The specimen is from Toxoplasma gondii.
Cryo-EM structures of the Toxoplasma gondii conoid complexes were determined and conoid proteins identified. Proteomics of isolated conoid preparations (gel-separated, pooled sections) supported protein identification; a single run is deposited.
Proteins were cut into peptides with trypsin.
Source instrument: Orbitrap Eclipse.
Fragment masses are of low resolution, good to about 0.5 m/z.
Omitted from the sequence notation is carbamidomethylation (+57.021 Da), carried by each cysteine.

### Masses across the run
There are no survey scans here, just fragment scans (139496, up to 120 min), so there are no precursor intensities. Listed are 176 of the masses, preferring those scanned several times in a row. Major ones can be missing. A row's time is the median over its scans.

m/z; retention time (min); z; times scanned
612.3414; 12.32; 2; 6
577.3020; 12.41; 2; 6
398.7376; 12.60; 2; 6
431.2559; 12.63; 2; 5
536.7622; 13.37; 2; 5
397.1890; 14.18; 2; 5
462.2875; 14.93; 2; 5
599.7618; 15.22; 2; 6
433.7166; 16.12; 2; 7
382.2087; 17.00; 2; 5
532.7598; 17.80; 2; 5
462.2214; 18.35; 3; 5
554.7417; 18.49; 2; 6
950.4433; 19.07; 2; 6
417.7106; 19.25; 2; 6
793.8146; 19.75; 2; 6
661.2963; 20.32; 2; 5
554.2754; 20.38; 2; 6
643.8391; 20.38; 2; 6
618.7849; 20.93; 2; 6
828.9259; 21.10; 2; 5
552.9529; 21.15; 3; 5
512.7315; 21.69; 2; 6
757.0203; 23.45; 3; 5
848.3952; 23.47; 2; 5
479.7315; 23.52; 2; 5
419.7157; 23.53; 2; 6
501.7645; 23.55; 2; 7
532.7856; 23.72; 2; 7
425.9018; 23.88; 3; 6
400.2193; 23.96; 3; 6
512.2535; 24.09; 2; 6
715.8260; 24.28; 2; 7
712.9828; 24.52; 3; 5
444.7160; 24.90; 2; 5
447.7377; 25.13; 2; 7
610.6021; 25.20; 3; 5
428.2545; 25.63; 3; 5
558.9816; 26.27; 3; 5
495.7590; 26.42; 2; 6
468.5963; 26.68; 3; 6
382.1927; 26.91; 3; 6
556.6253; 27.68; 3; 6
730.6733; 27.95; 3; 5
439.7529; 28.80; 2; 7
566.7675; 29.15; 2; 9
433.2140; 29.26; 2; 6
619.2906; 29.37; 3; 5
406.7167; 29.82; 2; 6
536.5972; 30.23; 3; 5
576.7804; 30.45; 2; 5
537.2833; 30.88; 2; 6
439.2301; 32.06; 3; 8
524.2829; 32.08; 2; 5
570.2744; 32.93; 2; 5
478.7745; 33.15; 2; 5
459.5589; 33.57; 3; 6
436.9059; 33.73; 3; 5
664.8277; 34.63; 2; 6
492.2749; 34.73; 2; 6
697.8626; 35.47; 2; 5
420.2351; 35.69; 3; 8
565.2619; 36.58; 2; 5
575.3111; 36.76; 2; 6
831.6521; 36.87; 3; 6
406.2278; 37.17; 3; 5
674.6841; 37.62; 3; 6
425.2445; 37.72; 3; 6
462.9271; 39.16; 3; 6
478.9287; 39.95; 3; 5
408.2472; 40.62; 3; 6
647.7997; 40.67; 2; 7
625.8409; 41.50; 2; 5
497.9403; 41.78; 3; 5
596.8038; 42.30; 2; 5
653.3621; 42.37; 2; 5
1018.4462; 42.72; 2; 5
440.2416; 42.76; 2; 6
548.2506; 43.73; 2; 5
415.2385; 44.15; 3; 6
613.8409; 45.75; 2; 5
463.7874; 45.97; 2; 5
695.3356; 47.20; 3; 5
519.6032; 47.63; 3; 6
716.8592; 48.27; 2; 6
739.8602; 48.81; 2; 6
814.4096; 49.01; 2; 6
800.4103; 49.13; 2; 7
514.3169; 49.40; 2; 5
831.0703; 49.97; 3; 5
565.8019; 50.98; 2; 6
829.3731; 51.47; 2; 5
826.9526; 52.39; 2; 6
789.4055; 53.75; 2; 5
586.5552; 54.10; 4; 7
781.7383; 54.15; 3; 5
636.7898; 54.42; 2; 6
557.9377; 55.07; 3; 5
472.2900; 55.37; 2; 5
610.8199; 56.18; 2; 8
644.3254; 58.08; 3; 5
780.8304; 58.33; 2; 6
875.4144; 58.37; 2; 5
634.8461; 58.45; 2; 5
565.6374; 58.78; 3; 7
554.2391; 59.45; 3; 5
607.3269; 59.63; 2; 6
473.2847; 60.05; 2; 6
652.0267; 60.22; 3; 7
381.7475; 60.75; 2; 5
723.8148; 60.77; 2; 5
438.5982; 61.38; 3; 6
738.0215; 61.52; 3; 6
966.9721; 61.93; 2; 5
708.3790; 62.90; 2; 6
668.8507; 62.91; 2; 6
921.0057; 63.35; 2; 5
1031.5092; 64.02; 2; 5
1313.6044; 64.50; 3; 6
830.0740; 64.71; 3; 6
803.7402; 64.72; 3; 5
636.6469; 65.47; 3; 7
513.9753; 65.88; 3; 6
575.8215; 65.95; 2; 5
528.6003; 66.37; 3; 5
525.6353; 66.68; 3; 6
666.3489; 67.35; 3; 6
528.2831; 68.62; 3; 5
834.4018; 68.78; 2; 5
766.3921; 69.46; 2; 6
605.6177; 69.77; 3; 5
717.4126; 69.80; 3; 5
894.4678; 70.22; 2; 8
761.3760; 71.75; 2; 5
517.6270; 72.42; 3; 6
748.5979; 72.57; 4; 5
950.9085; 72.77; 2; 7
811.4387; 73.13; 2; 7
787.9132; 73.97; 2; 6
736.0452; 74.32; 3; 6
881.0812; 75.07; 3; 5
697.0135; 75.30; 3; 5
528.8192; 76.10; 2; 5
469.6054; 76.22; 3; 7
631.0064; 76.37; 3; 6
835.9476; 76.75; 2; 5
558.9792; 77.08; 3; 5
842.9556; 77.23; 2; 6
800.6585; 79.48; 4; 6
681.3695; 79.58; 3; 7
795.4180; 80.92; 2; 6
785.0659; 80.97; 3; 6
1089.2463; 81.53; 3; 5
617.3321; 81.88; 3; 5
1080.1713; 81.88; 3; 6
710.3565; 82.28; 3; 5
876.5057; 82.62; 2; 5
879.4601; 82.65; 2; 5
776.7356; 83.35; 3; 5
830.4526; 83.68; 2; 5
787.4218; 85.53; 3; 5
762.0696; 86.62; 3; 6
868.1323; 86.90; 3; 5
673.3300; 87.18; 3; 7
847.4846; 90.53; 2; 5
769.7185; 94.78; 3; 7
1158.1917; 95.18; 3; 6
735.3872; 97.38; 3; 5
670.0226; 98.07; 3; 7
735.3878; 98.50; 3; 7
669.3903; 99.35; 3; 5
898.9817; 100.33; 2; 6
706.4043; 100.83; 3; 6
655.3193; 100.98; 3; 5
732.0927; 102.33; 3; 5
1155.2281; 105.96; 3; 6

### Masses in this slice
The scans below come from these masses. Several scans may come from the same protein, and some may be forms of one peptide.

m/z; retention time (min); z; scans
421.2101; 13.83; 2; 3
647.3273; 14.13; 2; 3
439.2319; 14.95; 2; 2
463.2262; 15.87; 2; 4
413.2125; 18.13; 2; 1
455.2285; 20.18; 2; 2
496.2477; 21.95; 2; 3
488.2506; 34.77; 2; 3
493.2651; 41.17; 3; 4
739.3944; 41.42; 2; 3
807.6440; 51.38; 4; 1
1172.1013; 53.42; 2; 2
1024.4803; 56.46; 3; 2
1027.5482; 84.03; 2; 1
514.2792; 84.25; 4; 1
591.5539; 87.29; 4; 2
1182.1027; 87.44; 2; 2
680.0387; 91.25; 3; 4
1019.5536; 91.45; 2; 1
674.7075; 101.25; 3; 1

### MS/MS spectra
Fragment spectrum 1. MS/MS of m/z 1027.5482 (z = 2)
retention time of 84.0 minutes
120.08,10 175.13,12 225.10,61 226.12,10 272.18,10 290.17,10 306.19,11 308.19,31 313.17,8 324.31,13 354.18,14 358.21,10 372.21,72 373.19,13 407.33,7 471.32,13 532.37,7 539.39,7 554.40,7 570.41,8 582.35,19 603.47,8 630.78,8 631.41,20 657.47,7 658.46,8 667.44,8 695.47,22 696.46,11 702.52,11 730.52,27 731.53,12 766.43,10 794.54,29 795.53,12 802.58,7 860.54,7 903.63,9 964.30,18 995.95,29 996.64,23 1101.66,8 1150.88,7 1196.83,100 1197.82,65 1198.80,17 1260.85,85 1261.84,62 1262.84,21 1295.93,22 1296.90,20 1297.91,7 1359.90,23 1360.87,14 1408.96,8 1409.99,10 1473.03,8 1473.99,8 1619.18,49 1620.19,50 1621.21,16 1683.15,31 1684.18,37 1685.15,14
Interpreted peaks:
- y(11), 1260.85
- b(3), 372.21
- y(11) isotope, 1261.84
- b(2), 225.10
- y(15) isotope, 1684.18
- y(15), 1683.15
- b(7), 794.54
- y(12), 1359.90
- b(6), 695.47
- y(5), 631.41
- b(5), 582.35
- b(3)-H2O, 354.18
- y(12) isotope, 1360.87
- b(3) isotope, 373.19
- b(7) isotope, 795.53
- y(1), 175.13
- b(6) isotope, 696.46
- imm(F), 120.08
- y(2), 272.18
- a(7), 766.43
- y(8), 903.63
- y(13), 1473.03
- y(11)++, 630.78
- a(6), 667.44
- y(13) isotope, 1473.99
- y(4), 532.37
- a(5), 554.40
- y(7), 802.58
Candidate: SHM(ox)PLLVPM(ox)LTGNVLFPR
Probability: 99%
Other candidates: none close

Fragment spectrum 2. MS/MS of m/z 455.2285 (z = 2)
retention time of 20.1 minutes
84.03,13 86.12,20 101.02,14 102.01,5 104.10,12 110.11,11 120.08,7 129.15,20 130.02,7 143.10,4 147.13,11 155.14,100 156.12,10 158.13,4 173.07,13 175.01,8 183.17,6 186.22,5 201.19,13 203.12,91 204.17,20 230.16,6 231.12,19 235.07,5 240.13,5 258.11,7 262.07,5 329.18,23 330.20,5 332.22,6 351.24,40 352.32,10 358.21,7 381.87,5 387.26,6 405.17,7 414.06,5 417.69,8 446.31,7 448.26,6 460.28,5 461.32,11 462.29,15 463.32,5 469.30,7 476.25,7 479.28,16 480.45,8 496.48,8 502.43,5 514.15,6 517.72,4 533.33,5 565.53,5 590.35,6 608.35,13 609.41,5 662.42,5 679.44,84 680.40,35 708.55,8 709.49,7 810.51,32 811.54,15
Interpreted peaks:
- a(2), 203.12
- y(6), 679.44
- y(3), 351.24
- y(6) isotope, 680.40
- y(7), 810.51
- y(1)-H2O, 129.15
- y(2), 204.17
- b(2), 231.12
- y(4), 479.28
- y(4)-NH3, 462.29
- y(7) isotope, 811.54
- y(5), 608.35
- imm(M), 104.10
- y(1), 147.13
- y(4)-H2O, 461.32
- y(3) isotope, 352.32
- prec-H2O++, 446.31
- imm(F), 120.08
- y(5)-H2O, 590.35
- y(4)++, 240.13
- y(5) isotope, 609.41
- y(6)-NH3, 662.42
- y(4)-NH3 isotope, 463.32
- y(2)-H2O, 186.22
Candidate: VMAEQFGK
Probability: 99%
Other candidates: none close

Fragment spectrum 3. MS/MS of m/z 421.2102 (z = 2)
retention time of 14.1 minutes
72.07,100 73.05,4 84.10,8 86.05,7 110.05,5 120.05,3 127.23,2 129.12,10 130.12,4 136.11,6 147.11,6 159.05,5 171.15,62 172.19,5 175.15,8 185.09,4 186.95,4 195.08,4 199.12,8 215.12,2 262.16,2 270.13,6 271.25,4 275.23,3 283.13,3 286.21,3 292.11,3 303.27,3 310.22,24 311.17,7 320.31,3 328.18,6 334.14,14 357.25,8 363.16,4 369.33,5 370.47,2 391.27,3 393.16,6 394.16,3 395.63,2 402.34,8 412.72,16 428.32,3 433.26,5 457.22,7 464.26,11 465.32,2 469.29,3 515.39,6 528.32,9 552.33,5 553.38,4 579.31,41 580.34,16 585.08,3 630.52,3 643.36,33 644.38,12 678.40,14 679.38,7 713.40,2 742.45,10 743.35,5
Interpreted peaks:
- a(2), 171.15
- y(5), 643.36
- y(2), 310.22
- y(5) isotope, 644.38
- y(1)-H2O, 129.12
- y(6), 742.45
- y(4), 528.32
- a(4), 357.25
- b(2), 199.12
- y(3), 457.22
- y(1), 147.11
- imm(Y), 136.11
- y(6) isotope, 743.35
- a(3), 286.21
Candidate: VVDAM(ox)YK
Probability: 99%
Other candidates: none close

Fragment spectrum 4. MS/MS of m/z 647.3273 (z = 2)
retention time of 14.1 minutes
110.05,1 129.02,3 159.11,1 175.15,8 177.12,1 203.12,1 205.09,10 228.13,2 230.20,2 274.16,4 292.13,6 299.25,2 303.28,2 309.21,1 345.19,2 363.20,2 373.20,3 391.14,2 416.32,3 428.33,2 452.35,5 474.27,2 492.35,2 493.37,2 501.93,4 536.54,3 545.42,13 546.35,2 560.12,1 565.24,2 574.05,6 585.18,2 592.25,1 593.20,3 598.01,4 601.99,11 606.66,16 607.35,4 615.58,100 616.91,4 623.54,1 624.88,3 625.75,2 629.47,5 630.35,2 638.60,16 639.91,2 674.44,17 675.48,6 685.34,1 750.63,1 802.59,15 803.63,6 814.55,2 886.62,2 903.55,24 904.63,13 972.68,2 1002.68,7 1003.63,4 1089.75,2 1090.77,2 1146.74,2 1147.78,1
Interpreted peaks:
- y(7), 903.55
- y(5), 674.44
- prec-H2O++, 638.60
- y(6), 802.59
- y(4), 545.42
- y(7) isotope, 904.63
- b(2), 205.09
- y(1), 175.15
- y(8), 1002.68
- y(6) isotope, 803.63
- b(3), 292.13
- y(5) isotope, 675.48
- y(10)++, 574.05
- y(7)++, 452.35
- y(8)++, 501.93
- b(3)-H2O, 274.16
- y(8) isotope, 1003.63
- b(4)-H2O, 373.20
- y(3), 416.32
- y(9), 1089.75
- y(4) isotope, 546.35
- a(4), 363.20
- y(9) isotope, 1090.77
- y(2), 303.28
Candidate: M(ox)GSVTKEELQR
Probability: 99%
Other candidates: none close

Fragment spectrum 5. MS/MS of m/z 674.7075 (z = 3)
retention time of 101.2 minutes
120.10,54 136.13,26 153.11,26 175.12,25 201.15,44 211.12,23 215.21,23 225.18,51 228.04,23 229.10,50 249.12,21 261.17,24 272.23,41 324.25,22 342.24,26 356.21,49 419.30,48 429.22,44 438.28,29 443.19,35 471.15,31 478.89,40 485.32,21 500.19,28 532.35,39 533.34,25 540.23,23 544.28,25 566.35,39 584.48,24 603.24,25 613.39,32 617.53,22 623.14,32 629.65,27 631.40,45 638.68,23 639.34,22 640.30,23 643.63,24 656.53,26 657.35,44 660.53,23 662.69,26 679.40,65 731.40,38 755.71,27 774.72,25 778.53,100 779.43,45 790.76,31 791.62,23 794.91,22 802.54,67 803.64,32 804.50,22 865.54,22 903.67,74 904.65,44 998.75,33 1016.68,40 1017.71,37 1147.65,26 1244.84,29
Compared with scan 1, this peptide measures about 31.98 Da lighter. The peaks in common include scan 1's b(2), y(1), y(2), y(4), y(5), y(7) and y(8).
Interpreted peaks:
- b(7), 778.53
- y(8), 903.67
- y(7), 802.54
- b(6), 679.40
- imm(F), 120.10
- b(2), 225.18
- b(3), 356.21
- y(3), 419.30
- y(5), 631.40
- b(7) isotope, 779.43
- y(8) isotope, 904.65
- y(2), 272.23
- y(9), 1016.68
- y(4), 532.35
- b(5), 566.35
- y(11)++, 623.14
- y(5)-H2O, 613.39
- y(7) isotope, 803.64
- b(8)++, 438.28
- y(11), 1244.84
- y(10), 1147.65
- y(1), 175.12
- b(12)++, 639.34
Candidate: SHMPLLVPMLTGNVLFPR
Probability: 99%
Other candidates: none close

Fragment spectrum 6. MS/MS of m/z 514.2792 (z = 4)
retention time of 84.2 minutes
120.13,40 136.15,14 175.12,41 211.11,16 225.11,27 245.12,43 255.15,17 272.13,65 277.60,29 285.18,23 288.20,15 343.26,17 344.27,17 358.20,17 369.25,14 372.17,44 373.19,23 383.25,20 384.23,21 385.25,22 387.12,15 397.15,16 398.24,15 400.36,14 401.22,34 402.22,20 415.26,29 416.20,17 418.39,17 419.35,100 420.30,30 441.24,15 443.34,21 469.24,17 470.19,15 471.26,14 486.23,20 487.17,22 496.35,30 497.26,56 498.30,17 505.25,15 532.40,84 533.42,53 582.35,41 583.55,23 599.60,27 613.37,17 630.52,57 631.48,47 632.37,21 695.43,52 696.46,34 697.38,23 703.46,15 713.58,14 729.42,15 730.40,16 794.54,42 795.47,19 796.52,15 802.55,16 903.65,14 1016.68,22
The same neutral mass as scan 1, in a different charge state and at about the same time. The peaks in common include that scan's b(6), b(7), y(1), y(2), y(4), y(5), y(7) and y(8).
Interpreted peaks:
- y(3), 419.35
- y(4), 532.40
- y(2), 272.13
- b(6), 695.43
- y(5), 631.48
- b(3), 372.17
- b(7), 794.54
- y(1), 175.12
- b(5) or y(10)++, 582.35
- imm(F), 120.13
- y(3)-H2O, 401.22
- y(3) isotope, 420.30
- b(2), 225.11
- y(9), 1016.68
- y(5) isotope, 632.37
- b(7) isotope, 795.47
- a(3), 344.27
- b(4), 469.24
- y(7), 802.55
- b(13)-H2O++, 703.46
- a(4), 441.24
- y(8), 903.65
Candidate: SHM(ox)PLLVPM(ox)LTGNVLFPR
Probability: 99%
Other candidates: none close

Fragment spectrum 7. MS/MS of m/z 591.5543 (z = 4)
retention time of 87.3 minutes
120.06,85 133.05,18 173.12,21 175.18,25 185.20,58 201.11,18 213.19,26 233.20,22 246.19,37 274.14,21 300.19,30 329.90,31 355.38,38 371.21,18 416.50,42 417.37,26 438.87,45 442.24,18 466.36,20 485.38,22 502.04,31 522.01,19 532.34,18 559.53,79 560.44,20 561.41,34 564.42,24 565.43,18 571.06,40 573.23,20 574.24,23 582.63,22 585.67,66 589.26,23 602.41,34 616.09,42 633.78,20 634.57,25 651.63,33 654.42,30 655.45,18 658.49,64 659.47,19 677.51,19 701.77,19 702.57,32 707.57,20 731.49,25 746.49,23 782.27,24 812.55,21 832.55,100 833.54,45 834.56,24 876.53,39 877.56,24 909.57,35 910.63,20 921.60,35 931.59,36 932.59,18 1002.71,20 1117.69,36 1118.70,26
Interpreted peaks:
- y(7), 832.55
- imm(F), 120.06
- y(10)++, 559.53
- a(2), 185.20
- y(7) isotope, 833.54
- y(11)++, 616.09
- y(3), 416.50
- y(15)+++, 571.06
- y(8), 931.59
- y(10), 1117.69
- y(5), 602.41
- y(12)++, 651.63
- y(9)++, 502.04
- b(6), 654.42
- b(3), 300.19
- y(10) isotope, 1118.70
- b(2), 213.19
- y(1), 175.18
- y(6), 731.49
- y(14)++, 782.27
- y(9), 1002.71
- y(8)++, 466.36
- y(14)+++, 522.01
- y(8) isotope, 932.59
Candidate: VISPQEFCTAIDAVTEADIKR
Probability: 99%
Other candidates: none close

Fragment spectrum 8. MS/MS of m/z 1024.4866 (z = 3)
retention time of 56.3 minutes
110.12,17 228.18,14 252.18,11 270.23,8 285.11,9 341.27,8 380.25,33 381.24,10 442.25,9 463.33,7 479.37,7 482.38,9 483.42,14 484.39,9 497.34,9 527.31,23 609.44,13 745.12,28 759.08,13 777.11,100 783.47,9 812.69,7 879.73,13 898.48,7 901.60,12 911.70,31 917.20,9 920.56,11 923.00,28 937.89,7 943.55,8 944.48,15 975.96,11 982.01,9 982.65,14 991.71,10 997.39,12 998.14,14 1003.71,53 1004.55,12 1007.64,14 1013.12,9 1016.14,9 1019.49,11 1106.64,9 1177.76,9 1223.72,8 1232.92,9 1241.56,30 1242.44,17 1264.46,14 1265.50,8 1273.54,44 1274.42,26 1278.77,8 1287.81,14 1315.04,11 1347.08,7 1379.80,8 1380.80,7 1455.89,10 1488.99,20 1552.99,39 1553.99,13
Interpreted peaks:
- y(22)++, 1273.54
- b(3), 380.25
- b(4), 527.31
- imm(H), 110.12
- y(13)++, 759.08
- b(8)-NH3, 997.39
- y(8), 920.56
- b(25)+++, 975.96
- b(3) isotope, 381.24
- y(9), 1106.64
- y(7), 783.47
- y(10), 1177.76
- y(3), 341.27
- y(12), 1379.80
- y(11), 1278.77
- y(12) isotope, 1380.80
- y(23)++, 1347.08
- y(24)-H2O+++, 937.89
- y(23)+++, 898.48
Candidate: LEHM(ox)PDQM(ox)VSELLHTTAWHNNTLGHK
Probability: 90%
Other candidates: none close

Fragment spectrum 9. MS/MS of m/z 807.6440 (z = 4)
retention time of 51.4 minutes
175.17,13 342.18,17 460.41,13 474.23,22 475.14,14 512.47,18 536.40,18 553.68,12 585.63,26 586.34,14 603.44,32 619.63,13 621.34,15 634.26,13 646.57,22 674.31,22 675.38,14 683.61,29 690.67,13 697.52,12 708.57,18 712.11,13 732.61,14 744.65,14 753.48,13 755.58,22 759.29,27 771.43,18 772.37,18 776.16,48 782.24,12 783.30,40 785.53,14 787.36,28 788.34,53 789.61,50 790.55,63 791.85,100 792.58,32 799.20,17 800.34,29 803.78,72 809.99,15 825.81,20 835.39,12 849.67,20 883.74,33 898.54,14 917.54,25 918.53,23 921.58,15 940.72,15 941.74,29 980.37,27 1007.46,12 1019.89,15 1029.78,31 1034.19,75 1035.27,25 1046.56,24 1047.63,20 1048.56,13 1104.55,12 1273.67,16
Against scan 8, this peptide measures about 156.11 Da heavier. The peaks in common include scan 8's y(7) and y(13)++. Moved by the same mass: that scan's b(3) to 536.40 (b(4) here).
Interpreted peaks:
- y(7), 783.30
- y(18)++, 1029.78
- b(13)++, 800.34
- y(17)++, 980.37
- y(13)++, 759.29
- b(4), 536.40
- b(8)++, 512.47
- b(5)++, 342.18
Candidate: RLEHM(ox)PDQM(ox)VSELLHTTAWHNNTLGHK
Probability: 90%
Other candidates: none close

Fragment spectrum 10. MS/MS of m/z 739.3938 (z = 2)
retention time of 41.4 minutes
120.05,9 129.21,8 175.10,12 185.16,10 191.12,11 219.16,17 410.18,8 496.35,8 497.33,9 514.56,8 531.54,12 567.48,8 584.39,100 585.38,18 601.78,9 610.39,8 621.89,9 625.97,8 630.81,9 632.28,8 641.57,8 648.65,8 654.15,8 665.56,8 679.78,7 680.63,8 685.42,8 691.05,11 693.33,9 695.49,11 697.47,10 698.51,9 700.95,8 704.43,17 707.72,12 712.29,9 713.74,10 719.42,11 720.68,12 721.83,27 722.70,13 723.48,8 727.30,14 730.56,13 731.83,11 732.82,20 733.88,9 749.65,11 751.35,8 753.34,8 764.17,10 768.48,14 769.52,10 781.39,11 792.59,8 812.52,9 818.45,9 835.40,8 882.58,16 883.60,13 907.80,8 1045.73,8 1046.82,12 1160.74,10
Interpreted peaks:
- y(5), 584.39
- y(5) isotope, 585.38
- b(2), 219.16
- y(8), 882.58
- y(7), 768.48
- prec-H2O++, 730.56
- y(1), 175.10
- a(2), 191.12
- b(7), 781.39
- y(10), 1160.74
- y(6), 697.47
- b(6)-NH3, 693.33
- imm(F), 120.05
- y(9), 1045.73
- y(9)-H2O++, 514.56
- a(7), 753.34
- y(7)-NH3, 751.35
Candidate: AFVDYNAIPPSKR
Probability: 99%
Other candidates: none close

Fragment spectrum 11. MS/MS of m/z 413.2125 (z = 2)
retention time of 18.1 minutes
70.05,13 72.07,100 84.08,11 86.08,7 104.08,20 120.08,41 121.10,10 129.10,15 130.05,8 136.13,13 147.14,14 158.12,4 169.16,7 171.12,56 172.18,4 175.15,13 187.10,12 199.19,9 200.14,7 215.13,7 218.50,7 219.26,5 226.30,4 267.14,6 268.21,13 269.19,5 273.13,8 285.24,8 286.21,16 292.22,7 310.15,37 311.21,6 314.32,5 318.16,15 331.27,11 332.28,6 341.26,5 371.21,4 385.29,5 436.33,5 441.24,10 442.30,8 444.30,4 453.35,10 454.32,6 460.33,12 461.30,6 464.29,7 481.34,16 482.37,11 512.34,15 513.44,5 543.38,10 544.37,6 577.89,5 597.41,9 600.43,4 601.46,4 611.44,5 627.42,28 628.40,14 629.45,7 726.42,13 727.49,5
Against scan 3, the neutral mass is about 16.00 Da lighter. The peaks in common include scan 3's b(2), y(1) and y(2). Shifted by that mass: that scan's y(3) to 441.24, y(4) to 512.34, y(5) to 627.42, y(6) to 726.42.
Interpreted peaks:
- a(2), 171.12
- y(2), 310.15
- y(5), 627.42
- imm(M), 104.08
- a(3), 286.21
- y(4), 512.34
- y(1)-H2O, 129.10
- y(1), 147.14
- y(5) isotope, 628.40
- y(6), 726.42
- imm(Y), 136.13
- y(3), 441.24
- b(2), 199.19
- y(2)-H2O, 292.22
- b(4), 385.29
- y(6) isotope, 727.49
- y(4) isotope, 513.44
Candidate: VVDAMYK
Probability: 99%
Other candidates: none close

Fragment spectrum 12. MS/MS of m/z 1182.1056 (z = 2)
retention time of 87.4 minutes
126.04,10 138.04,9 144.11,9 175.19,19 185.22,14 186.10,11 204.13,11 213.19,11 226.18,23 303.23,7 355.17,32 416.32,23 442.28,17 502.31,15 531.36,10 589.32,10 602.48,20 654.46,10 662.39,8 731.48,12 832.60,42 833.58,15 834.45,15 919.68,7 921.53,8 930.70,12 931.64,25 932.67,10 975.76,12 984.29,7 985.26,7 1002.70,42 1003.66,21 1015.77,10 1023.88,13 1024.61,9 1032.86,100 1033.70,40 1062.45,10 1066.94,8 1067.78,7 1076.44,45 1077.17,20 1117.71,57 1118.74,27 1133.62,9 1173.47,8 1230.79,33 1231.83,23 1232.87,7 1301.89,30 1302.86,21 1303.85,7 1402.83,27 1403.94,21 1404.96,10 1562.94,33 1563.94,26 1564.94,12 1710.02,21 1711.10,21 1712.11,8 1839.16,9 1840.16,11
Same neutral mass as scan 7, in a different charge state and at about the same time. The peaks in common include scan 7's y(1), y(3), y(5), y(6), y(7), y(8), y(9) and y(10).
Interpreted peaks:
- y(18)++, 1032.86
- y(10), 1117.71
- y(19)++, 1076.44
- y(9), 1002.70
- y(7), 832.60
- y(14), 1562.94
- y(11), 1230.79
- y(12), 1301.89
- y(10) isotope, 1118.74
- y(13), 1402.83
- y(14) isotope, 1563.94
- y(8), 931.64
- y(3), 416.32
- y(11) isotope, 1231.83
- y(12) isotope, 1302.86
- y(15), 1710.02
- y(9) isotope, 1003.66
- y(13) isotope, 1403.94
- y(15) isotope, 1711.10
- y(5), 602.48
- y(1), 175.19
- y(7) isotope, 833.58
- a(2), 185.22
- y(6), 731.48
- y(16) isotope, 1840.16
- b(2), 213.19
- b(6), 654.46
- y(8) isotope, 932.67
- y(4), 531.36
- y(16), 1839.16
- b(10), 1133.62
- prec-H2O++, 1173.47
- y(17)++, 984.29
- y(2), 303.23
Candidate: VISPQEFCTAIDAVTEADIKR
Probability: 99%
Other candidates: none close

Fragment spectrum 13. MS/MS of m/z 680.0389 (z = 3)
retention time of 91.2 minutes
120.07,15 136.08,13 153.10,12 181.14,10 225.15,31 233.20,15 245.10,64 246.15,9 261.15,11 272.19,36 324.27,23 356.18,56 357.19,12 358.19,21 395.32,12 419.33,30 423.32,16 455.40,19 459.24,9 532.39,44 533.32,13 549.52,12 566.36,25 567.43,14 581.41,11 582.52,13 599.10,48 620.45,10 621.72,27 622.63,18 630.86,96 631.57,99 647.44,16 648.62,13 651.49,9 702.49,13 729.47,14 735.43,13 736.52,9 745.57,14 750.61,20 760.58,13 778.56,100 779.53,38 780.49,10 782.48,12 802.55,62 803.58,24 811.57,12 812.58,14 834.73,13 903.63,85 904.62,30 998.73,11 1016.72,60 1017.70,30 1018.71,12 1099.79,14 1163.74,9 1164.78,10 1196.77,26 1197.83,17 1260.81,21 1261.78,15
Compared with scan 1, the neutral mass is about 15.99 Da lighter. The peaks in common include scan 1's b(2), y(2), y(4), y(5), y(7), y(8), y(11) and y(11)++. Moved by the same mass: that scan's b(3) to 356.18, b(5) to 566.36, b(7) to 778.56.
Interpreted peaks:
- b(7), 778.56
- y(5), 631.57
- y(11)++, 630.86
- y(8), 903.63
- y(7), 802.55
- y(9), 1016.72
- b(3), 356.18
- y(4), 532.39
- b(7) isotope, 779.53
- y(2), 272.19
- b(2), 225.15
- y(9) isotope, 1017.70
- y(8) isotope, 904.62
- y(3), 419.33
- b(5), 566.36
- y(7) isotope, 803.58
- y(11), 1260.81
- b(12)++, 647.44
- y(11) isotope, 1261.78
- imm(F), 120.07
- y(6), 745.57
- y(10)++, 582.52
- y(4) isotope, 533.32
- b(7)-H2O, 760.58
- b(3) isotope, 357.19
- y(10), 1163.74
- a(6) or y(17)+++, 651.49
Candidate: SHMPLLVPM(ox)LTGNVLFPR
Probability: 99%
Other candidates: none close

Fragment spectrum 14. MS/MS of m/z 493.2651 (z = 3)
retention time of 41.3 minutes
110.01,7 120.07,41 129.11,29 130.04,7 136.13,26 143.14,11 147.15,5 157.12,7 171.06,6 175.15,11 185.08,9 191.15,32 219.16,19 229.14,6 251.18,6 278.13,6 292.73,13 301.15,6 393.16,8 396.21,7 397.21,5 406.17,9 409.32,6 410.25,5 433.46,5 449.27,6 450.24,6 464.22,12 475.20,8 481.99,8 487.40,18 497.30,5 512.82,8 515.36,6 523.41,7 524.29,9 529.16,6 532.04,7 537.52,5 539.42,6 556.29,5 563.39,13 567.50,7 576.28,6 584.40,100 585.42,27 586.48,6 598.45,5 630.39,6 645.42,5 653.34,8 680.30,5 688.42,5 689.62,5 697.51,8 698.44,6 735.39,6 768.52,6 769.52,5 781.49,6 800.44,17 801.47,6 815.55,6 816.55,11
Same neutral mass as scan 10, in a different charge state and at about the same time. The peaks in common include that scan's b(2), b(7), y(1), y(5), y(6) and y(7).
Interpreted peaks:
- y(5), 584.40
- imm(F), 120.07
- a(2), 191.15
- y(5) isotope, 585.42
- imm(Y), 136.13
- b(2), 219.16
- y(5)++, 292.73
- y(1), 175.15
- y(6), 697.51
- y(9)++, 523.41
- y(1)-H2O, 157.12
- y(7), 768.52
- b(7), 781.49
- y(11)++, 630.39
Candidate: AFVDYNAIPPSKR
Probability: 99%
Other candidates: none close

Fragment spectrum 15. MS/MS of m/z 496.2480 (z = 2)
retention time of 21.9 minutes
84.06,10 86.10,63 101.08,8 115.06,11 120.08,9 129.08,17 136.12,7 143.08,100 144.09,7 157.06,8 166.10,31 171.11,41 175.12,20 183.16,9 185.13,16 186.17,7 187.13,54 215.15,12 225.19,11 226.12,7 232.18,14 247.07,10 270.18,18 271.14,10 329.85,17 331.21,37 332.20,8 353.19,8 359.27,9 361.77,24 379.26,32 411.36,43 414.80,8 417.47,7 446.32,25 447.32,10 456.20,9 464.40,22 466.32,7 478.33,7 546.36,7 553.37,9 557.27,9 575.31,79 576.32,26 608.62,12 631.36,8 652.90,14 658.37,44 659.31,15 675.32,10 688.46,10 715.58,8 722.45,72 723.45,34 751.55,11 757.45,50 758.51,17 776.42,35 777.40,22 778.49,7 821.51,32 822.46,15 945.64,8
Interpreted peaks:
- a(2), 143.08
- y(5), 575.31
- y(6), 722.45
- imm(L/I), 86.10
- y(7)++, 411.36
- b(2), 171.11
- y(3), 331.21
- y(6) isotope, 723.45
- y(7), 821.51
- y(5) isotope, 576.32
- y(4), 446.32
- y(6)++, 361.77
- y(1), 175.12
- b(3), 270.18
- y(7) isotope, 822.46
- y(2), 232.18
- y(2)-NH3, 215.15
- y(4) isotope, 447.32
- y(5)-H2O, 557.27
- y(1)-H2O, 157.06
- b(5), 546.36
Candidate: GIVM(ox)EDVGR
Probability: 99%
Other candidates: none close

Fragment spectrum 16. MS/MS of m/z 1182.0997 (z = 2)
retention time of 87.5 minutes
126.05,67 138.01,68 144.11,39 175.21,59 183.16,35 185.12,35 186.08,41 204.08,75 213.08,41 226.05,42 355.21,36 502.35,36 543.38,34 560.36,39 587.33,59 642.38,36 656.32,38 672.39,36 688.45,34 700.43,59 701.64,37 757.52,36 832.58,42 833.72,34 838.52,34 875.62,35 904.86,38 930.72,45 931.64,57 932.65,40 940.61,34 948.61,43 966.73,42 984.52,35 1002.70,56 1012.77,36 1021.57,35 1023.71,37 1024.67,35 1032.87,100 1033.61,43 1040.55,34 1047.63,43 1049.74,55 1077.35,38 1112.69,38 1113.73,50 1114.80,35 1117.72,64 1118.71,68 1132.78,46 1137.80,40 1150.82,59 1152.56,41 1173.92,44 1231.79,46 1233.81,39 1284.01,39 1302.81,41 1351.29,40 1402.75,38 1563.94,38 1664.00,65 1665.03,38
Same neutral mass as scan 7, in a different charge state and at about the same time. Recurring here: scan 7's y(1), y(7), y(8), y(9) and y(10).
Interpreted peaks:
- y(18)++, 1032.87
- y(10), 1117.72
- y(1), 175.21
- y(8), 931.64
- y(9), 1002.70
- y(20)++, 1132.78
- y(7), 832.58
- y(8) isotope, 932.65
- y(13), 1402.75
Candidate: VISPQEFCTAIDAVTEADIKR
Probability: 90%
Other candidates: none close

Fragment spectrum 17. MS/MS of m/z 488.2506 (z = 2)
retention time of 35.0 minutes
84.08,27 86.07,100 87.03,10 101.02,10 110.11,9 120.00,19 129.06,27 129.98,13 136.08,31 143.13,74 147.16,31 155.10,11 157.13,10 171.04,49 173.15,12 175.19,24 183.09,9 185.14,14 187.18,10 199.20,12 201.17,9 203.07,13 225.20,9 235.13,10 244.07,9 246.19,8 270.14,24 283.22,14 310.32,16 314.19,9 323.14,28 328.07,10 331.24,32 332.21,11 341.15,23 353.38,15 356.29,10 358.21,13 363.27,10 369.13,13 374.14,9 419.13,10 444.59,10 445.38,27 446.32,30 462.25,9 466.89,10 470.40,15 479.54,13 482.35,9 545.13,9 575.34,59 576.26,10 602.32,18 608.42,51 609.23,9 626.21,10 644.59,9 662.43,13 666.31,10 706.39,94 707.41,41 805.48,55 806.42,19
Relative to scan 15, the neutral mass is about 15.99 Da lighter. The peaks in common include that scan's b(2), b(3), y(1), y(3), y(4) and y(5). Moved by the same mass: scan 15's y(6) to 706.39, y(7) to 805.48.
Interpreted peaks:
- imm(L/I), 86.07
- y(6), 706.39
- a(2), 143.13
- y(5), 575.34
- y(7), 805.48
- b(2), 171.04
- y(6) isotope, 707.41
- y(3), 331.24
- y(4), 446.32
- b(3), 270.14
- y(1), 175.19
- y(7) isotope, 806.42
- prec-H2O++, 479.54
- y(1)-H2O, 157.13
- y(5) isotope, 576.26
- y(3)-NH3, 314.19
Candidate: GIVMEDVGR
Probability: 99%
Other candidates: none close

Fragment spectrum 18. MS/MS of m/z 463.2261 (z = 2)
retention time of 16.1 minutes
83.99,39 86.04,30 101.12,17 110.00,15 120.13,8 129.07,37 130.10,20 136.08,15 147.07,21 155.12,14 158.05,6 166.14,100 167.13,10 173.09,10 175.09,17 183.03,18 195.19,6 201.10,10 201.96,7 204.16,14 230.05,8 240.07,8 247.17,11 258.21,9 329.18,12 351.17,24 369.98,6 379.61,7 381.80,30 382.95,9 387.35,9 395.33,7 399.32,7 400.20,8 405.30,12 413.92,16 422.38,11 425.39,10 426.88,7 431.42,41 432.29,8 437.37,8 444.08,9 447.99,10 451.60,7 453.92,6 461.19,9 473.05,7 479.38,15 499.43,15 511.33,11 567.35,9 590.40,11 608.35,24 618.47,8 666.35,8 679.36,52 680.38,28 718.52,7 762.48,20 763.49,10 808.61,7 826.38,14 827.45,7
Relative to scan 2, the neutral mass is about 16.00 Da heavier. Recurring here: that scan's y(1), y(2), y(3), y(4), y(5) and y(6). Moved by the same mass: scan 2's b(2) to 247.17, y(7) to 826.38.
Interpreted peaks:
- y(6), 679.36
- y(1)-H2O, 129.07
- y(6) isotope, 680.38
- y(5), 608.35
- y(3), 351.17
- y(1), 147.07
- y(7)++, 413.92
- y(4), 479.38
- y(2), 204.16
- y(7), 826.38
- b(2), 247.17
- b(2)-NH3, 230.05
- imm(F), 120.13
- y(7) isotope, 827.45
Candidate: VM(ox)AEQFGK
Probability: 99%
Other candidates: none close

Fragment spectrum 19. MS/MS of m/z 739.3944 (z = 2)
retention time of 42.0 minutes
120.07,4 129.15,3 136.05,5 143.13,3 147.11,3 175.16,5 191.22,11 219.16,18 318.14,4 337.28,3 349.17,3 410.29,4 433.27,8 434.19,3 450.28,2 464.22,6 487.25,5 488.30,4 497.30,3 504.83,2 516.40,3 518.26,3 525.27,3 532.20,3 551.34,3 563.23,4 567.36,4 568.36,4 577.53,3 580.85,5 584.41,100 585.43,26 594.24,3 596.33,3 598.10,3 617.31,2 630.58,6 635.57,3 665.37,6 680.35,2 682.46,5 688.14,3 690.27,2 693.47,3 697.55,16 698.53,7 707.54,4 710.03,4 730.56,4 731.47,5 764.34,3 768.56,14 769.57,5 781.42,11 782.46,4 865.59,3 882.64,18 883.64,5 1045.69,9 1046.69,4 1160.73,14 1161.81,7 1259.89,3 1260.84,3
The same neutral mass as scan 14, at another charge. The peaks in common include scan 14's b(2), b(7), y(1), y(5), y(6) and y(7).
Interpreted peaks:
- y(5), 584.41
- y(5) isotope, 585.43
- y(8), 882.64
- b(2), 219.16
- y(6), 697.55
- y(7), 768.56
- y(10), 1160.73
- b(7), 781.42
- a(2), 191.22
- y(9), 1045.69
- b(4), 433.27
- y(10) isotope, 1161.81
- y(6) isotope, 698.53
- y(7) isotope, 769.57
- y(8) isotope, 883.64
- y(4), 487.25
- y(1), 175.16
- imm(Y), 136.05
- y(10)++, 580.85
- imm(F), 120.07
- prec-H2O++, 730.56
- b(3), 318.14
- y(9) isotope, 1046.69
- b(7) isotope, 782.46
- a(5), 568.36
- y(5)-NH3, 567.36
- b(5), 596.33
- y(8)-NH3, 865.59
- b(4) isotope, 434.19
- y(11), 1259.89
- b(7)-NH3, 764.34
Candidate: AFVDYNAIPPSKR
Probability: 99%
Other candidates: none close

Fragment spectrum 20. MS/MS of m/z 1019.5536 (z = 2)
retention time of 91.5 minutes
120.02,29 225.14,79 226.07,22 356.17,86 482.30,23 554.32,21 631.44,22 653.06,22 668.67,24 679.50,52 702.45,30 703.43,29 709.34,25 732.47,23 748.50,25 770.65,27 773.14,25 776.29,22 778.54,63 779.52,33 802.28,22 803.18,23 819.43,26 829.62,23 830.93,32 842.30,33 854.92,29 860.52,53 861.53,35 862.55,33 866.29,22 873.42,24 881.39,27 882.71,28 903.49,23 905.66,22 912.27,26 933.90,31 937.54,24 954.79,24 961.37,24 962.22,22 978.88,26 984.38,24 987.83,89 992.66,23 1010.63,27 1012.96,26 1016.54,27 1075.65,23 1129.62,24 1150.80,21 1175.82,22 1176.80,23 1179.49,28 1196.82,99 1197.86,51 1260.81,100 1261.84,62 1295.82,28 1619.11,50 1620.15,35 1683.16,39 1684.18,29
Same neutral mass as scan 13, at another charge and at about the same time. The peaks in common include that scan's b(2), b(3), b(7), y(5), y(8), y(9) and y(11).
Interpreted peaks:
- y(11), 1260.81
- b(3), 356.17
- b(2), 225.14
- b(7), 778.54
- y(11) isotope, 1261.84
- b(6), 679.50
- y(15), 1683.16
- b(7) isotope, 779.52
- y(15)++, 842.30
- imm(F), 120.02
- y(15) isotope, 1684.18
- y(9), 1016.54
- prec-H2O++, 1010.63
- y(8), 903.49
- y(5), 631.44
Candidate: SHMPLLVPM(ox)LTGNVLFPR
Probability: 99%
Other candidates: none close

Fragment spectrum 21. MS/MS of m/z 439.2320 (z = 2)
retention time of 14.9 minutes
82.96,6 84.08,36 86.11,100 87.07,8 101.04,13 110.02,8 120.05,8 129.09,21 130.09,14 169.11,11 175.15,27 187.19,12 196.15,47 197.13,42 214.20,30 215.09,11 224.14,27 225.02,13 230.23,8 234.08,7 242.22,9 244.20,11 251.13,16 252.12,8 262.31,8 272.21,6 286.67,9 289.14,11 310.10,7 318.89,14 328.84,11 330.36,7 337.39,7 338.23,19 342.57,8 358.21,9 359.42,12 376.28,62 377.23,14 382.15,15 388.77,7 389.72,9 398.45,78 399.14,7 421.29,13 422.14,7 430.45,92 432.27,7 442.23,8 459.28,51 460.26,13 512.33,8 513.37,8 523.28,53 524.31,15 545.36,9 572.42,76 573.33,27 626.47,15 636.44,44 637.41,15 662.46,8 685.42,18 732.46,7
Interpreted peaks:
- imm(L/I), 86.11
- prec-H2O++, 430.45
- y(3), 376.28
- y(4), 523.28
- y(5), 636.44
- a(2), 214.20
- b(2)-H2O, 224.14
- y(1), 175.15
- b(3)-NH3, 338.23
- b(6)-H2O, 685.42
- y(5) isotope, 637.41
- y(4) isotope, 524.31
- y(5)++, 318.89
- y(3) isotope, 377.23
- a(1), 101.04
- y(2), 289.14
- b(2), 242.22
- y(3)-H2O, 358.21
- y(4)++, 262.31
- y(6)-NH3, 732.46
- b(3)-H2O, 337.39
- y(2)-NH3, 272.21
Candidate: QLLM(ox)SNR
Probability: 99%
Other candidates: none close

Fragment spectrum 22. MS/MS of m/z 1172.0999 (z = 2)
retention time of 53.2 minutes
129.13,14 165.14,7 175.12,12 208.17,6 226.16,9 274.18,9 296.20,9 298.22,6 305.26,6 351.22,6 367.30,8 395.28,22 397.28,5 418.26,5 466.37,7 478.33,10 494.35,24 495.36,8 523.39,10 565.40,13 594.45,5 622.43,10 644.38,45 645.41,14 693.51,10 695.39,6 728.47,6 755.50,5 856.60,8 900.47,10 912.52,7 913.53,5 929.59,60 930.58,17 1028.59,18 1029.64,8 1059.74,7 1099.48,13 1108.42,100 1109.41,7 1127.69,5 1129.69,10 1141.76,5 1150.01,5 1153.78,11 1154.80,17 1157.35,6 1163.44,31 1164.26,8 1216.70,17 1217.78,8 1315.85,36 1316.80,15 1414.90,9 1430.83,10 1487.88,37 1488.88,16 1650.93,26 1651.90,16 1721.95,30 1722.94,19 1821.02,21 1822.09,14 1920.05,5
Interpreted peaks:
- y(20)++, 1108.42
- y(7), 929.59
- y(13), 1487.88
- y(11) or b(13), 1315.85
- prec-H2O++, 1163.44
- y(15), 1721.95
- y(14), 1650.93
- y(16), 1821.02
- y(15) isotope, 1722.94
- y(8) or b(10), 1028.59
- y(7) isotope, 930.58
- y(10), 1216.70
- y(14) isotope, 1651.90
- y(13) isotope, 1488.88
- y(16) isotope, 1822.09
- y(1), 175.12
- b(6), 622.43
- y(12), 1430.83
- b(7), 693.51
- y(9), 1129.69
- b(5), 523.39
- b(14), 1414.90
- b(2), 226.16
- y(2), 274.18
- y(10) isotope, 1217.78
- b(8), 856.60
- y(7)-NH3, 912.52
- y(19)++, 1059.74
- y(5), 695.39
- b(3)-H2O, 305.26
- b(2)-H2O, 208.17
- y(17), 1920.05
- b(11), 1127.69
- a(6), 594.45
Candidate: KPPTVVAYGDVSTVPHYEEVR
Probability: 99%
Other candidates: none close

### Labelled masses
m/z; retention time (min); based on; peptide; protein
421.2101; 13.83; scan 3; VVDAM(ox)YK; Putative peptidase M16, alpha subunit (A0A7J6K8Q0)
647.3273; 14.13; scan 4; M(ox)GSVTKEELQR; Putative peptidase M16, alpha subunit (A0A7J6K8Q0)
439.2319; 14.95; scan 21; QLLM(ox)SNR; Putative peptidase M16, alpha subunit (A0A7J6K8Q0)
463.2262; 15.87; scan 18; VM(ox)AEQFGK; Putative peptidase M16, alpha subunit (A0A7J6K8Q0)
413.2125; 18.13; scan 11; VVDAMYK; Putative peptidase M16, alpha subunit (A0A7J6K8Q0)
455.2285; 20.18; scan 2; VMAEQFGK; Putative peptidase M16, alpha subunit (A0A7J6K8Q0)
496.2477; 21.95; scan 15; GIVM(ox)EDVGR; Putative peptidase M16, alpha subunit (A0A7J6K8Q0)
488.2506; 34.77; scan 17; GIVMEDVGR; Putative peptidase M16, alpha subunit (A0A7J6K8Q0)
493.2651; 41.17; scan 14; AFVDYNAIPPSKR; Putative peptidase M16, alpha subunit (A0A7J6K8Q0)
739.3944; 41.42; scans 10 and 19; AFVDYNAIPPSKR; Putative peptidase M16, alpha subunit (A0A7J6K8Q0)
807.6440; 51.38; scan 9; RLEHM(ox)PDQM(ox)VSELLHTTAWHNNTLGHK; Putative peptidase M16, alpha subunit (A0A7J6K8Q0)
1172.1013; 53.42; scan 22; KPPTVVAYGDVSTVPHYEEVR; Putative peptidase M16, alpha subunit (A0A7J6K8Q0)
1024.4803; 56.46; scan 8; LEHM(ox)PDQM(ox)VSELLHTTAWHNNTLGHK; Putative peptidase M16, alpha subunit (A0A7J6K8Q0)
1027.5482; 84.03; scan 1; SHM(ox)PLLVPM(ox)LTGNVLFPR; Putative peptidase M16, alpha subunit (A0A7J6K8Q0)
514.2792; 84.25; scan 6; SHM(ox)PLLVPM(ox)LTGNVLFPR; Putative peptidase M16, alpha subunit (A0A7J6K8Q0)
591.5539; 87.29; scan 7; VISPQEFCTAIDAVTEADIKR; Putative peptidase M16, alpha subunit (A0A7J6K8Q0)
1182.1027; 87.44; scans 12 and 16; VISPQEFCTAIDAVTEADIKR; Putative peptidase M16, alpha subunit (A0A7J6K8Q0)
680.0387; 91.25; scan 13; SHMPLLVPM(ox)LTGNVLFPR; Putative peptidase M16, alpha subunit (A0A7J6K8Q0)
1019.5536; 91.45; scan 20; SHMPLLVPM(ox)LTGNVLFPR; Putative peptidase M16, alpha subunit (A0A7J6K8Q0)
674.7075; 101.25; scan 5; SHMPLLVPMLTGNVLFPR; Putative peptidase M16, alpha subunit (A0A7J6K8Q0)

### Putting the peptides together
- Scans 1, 2, 3, 4, 5, 6, 7, 8, 9, 10, 11, 12, 13, 14, 15, 16, 17, 18, 19, 20, 21 and 22: 11 peptides of Putative peptidase M16, alpha subunit (TGRH88_036350, A0A7J6K8Q0). These scans cover residues 221-238, 257-283, 331-343, 454-472 and 489-553 of its 563 residues.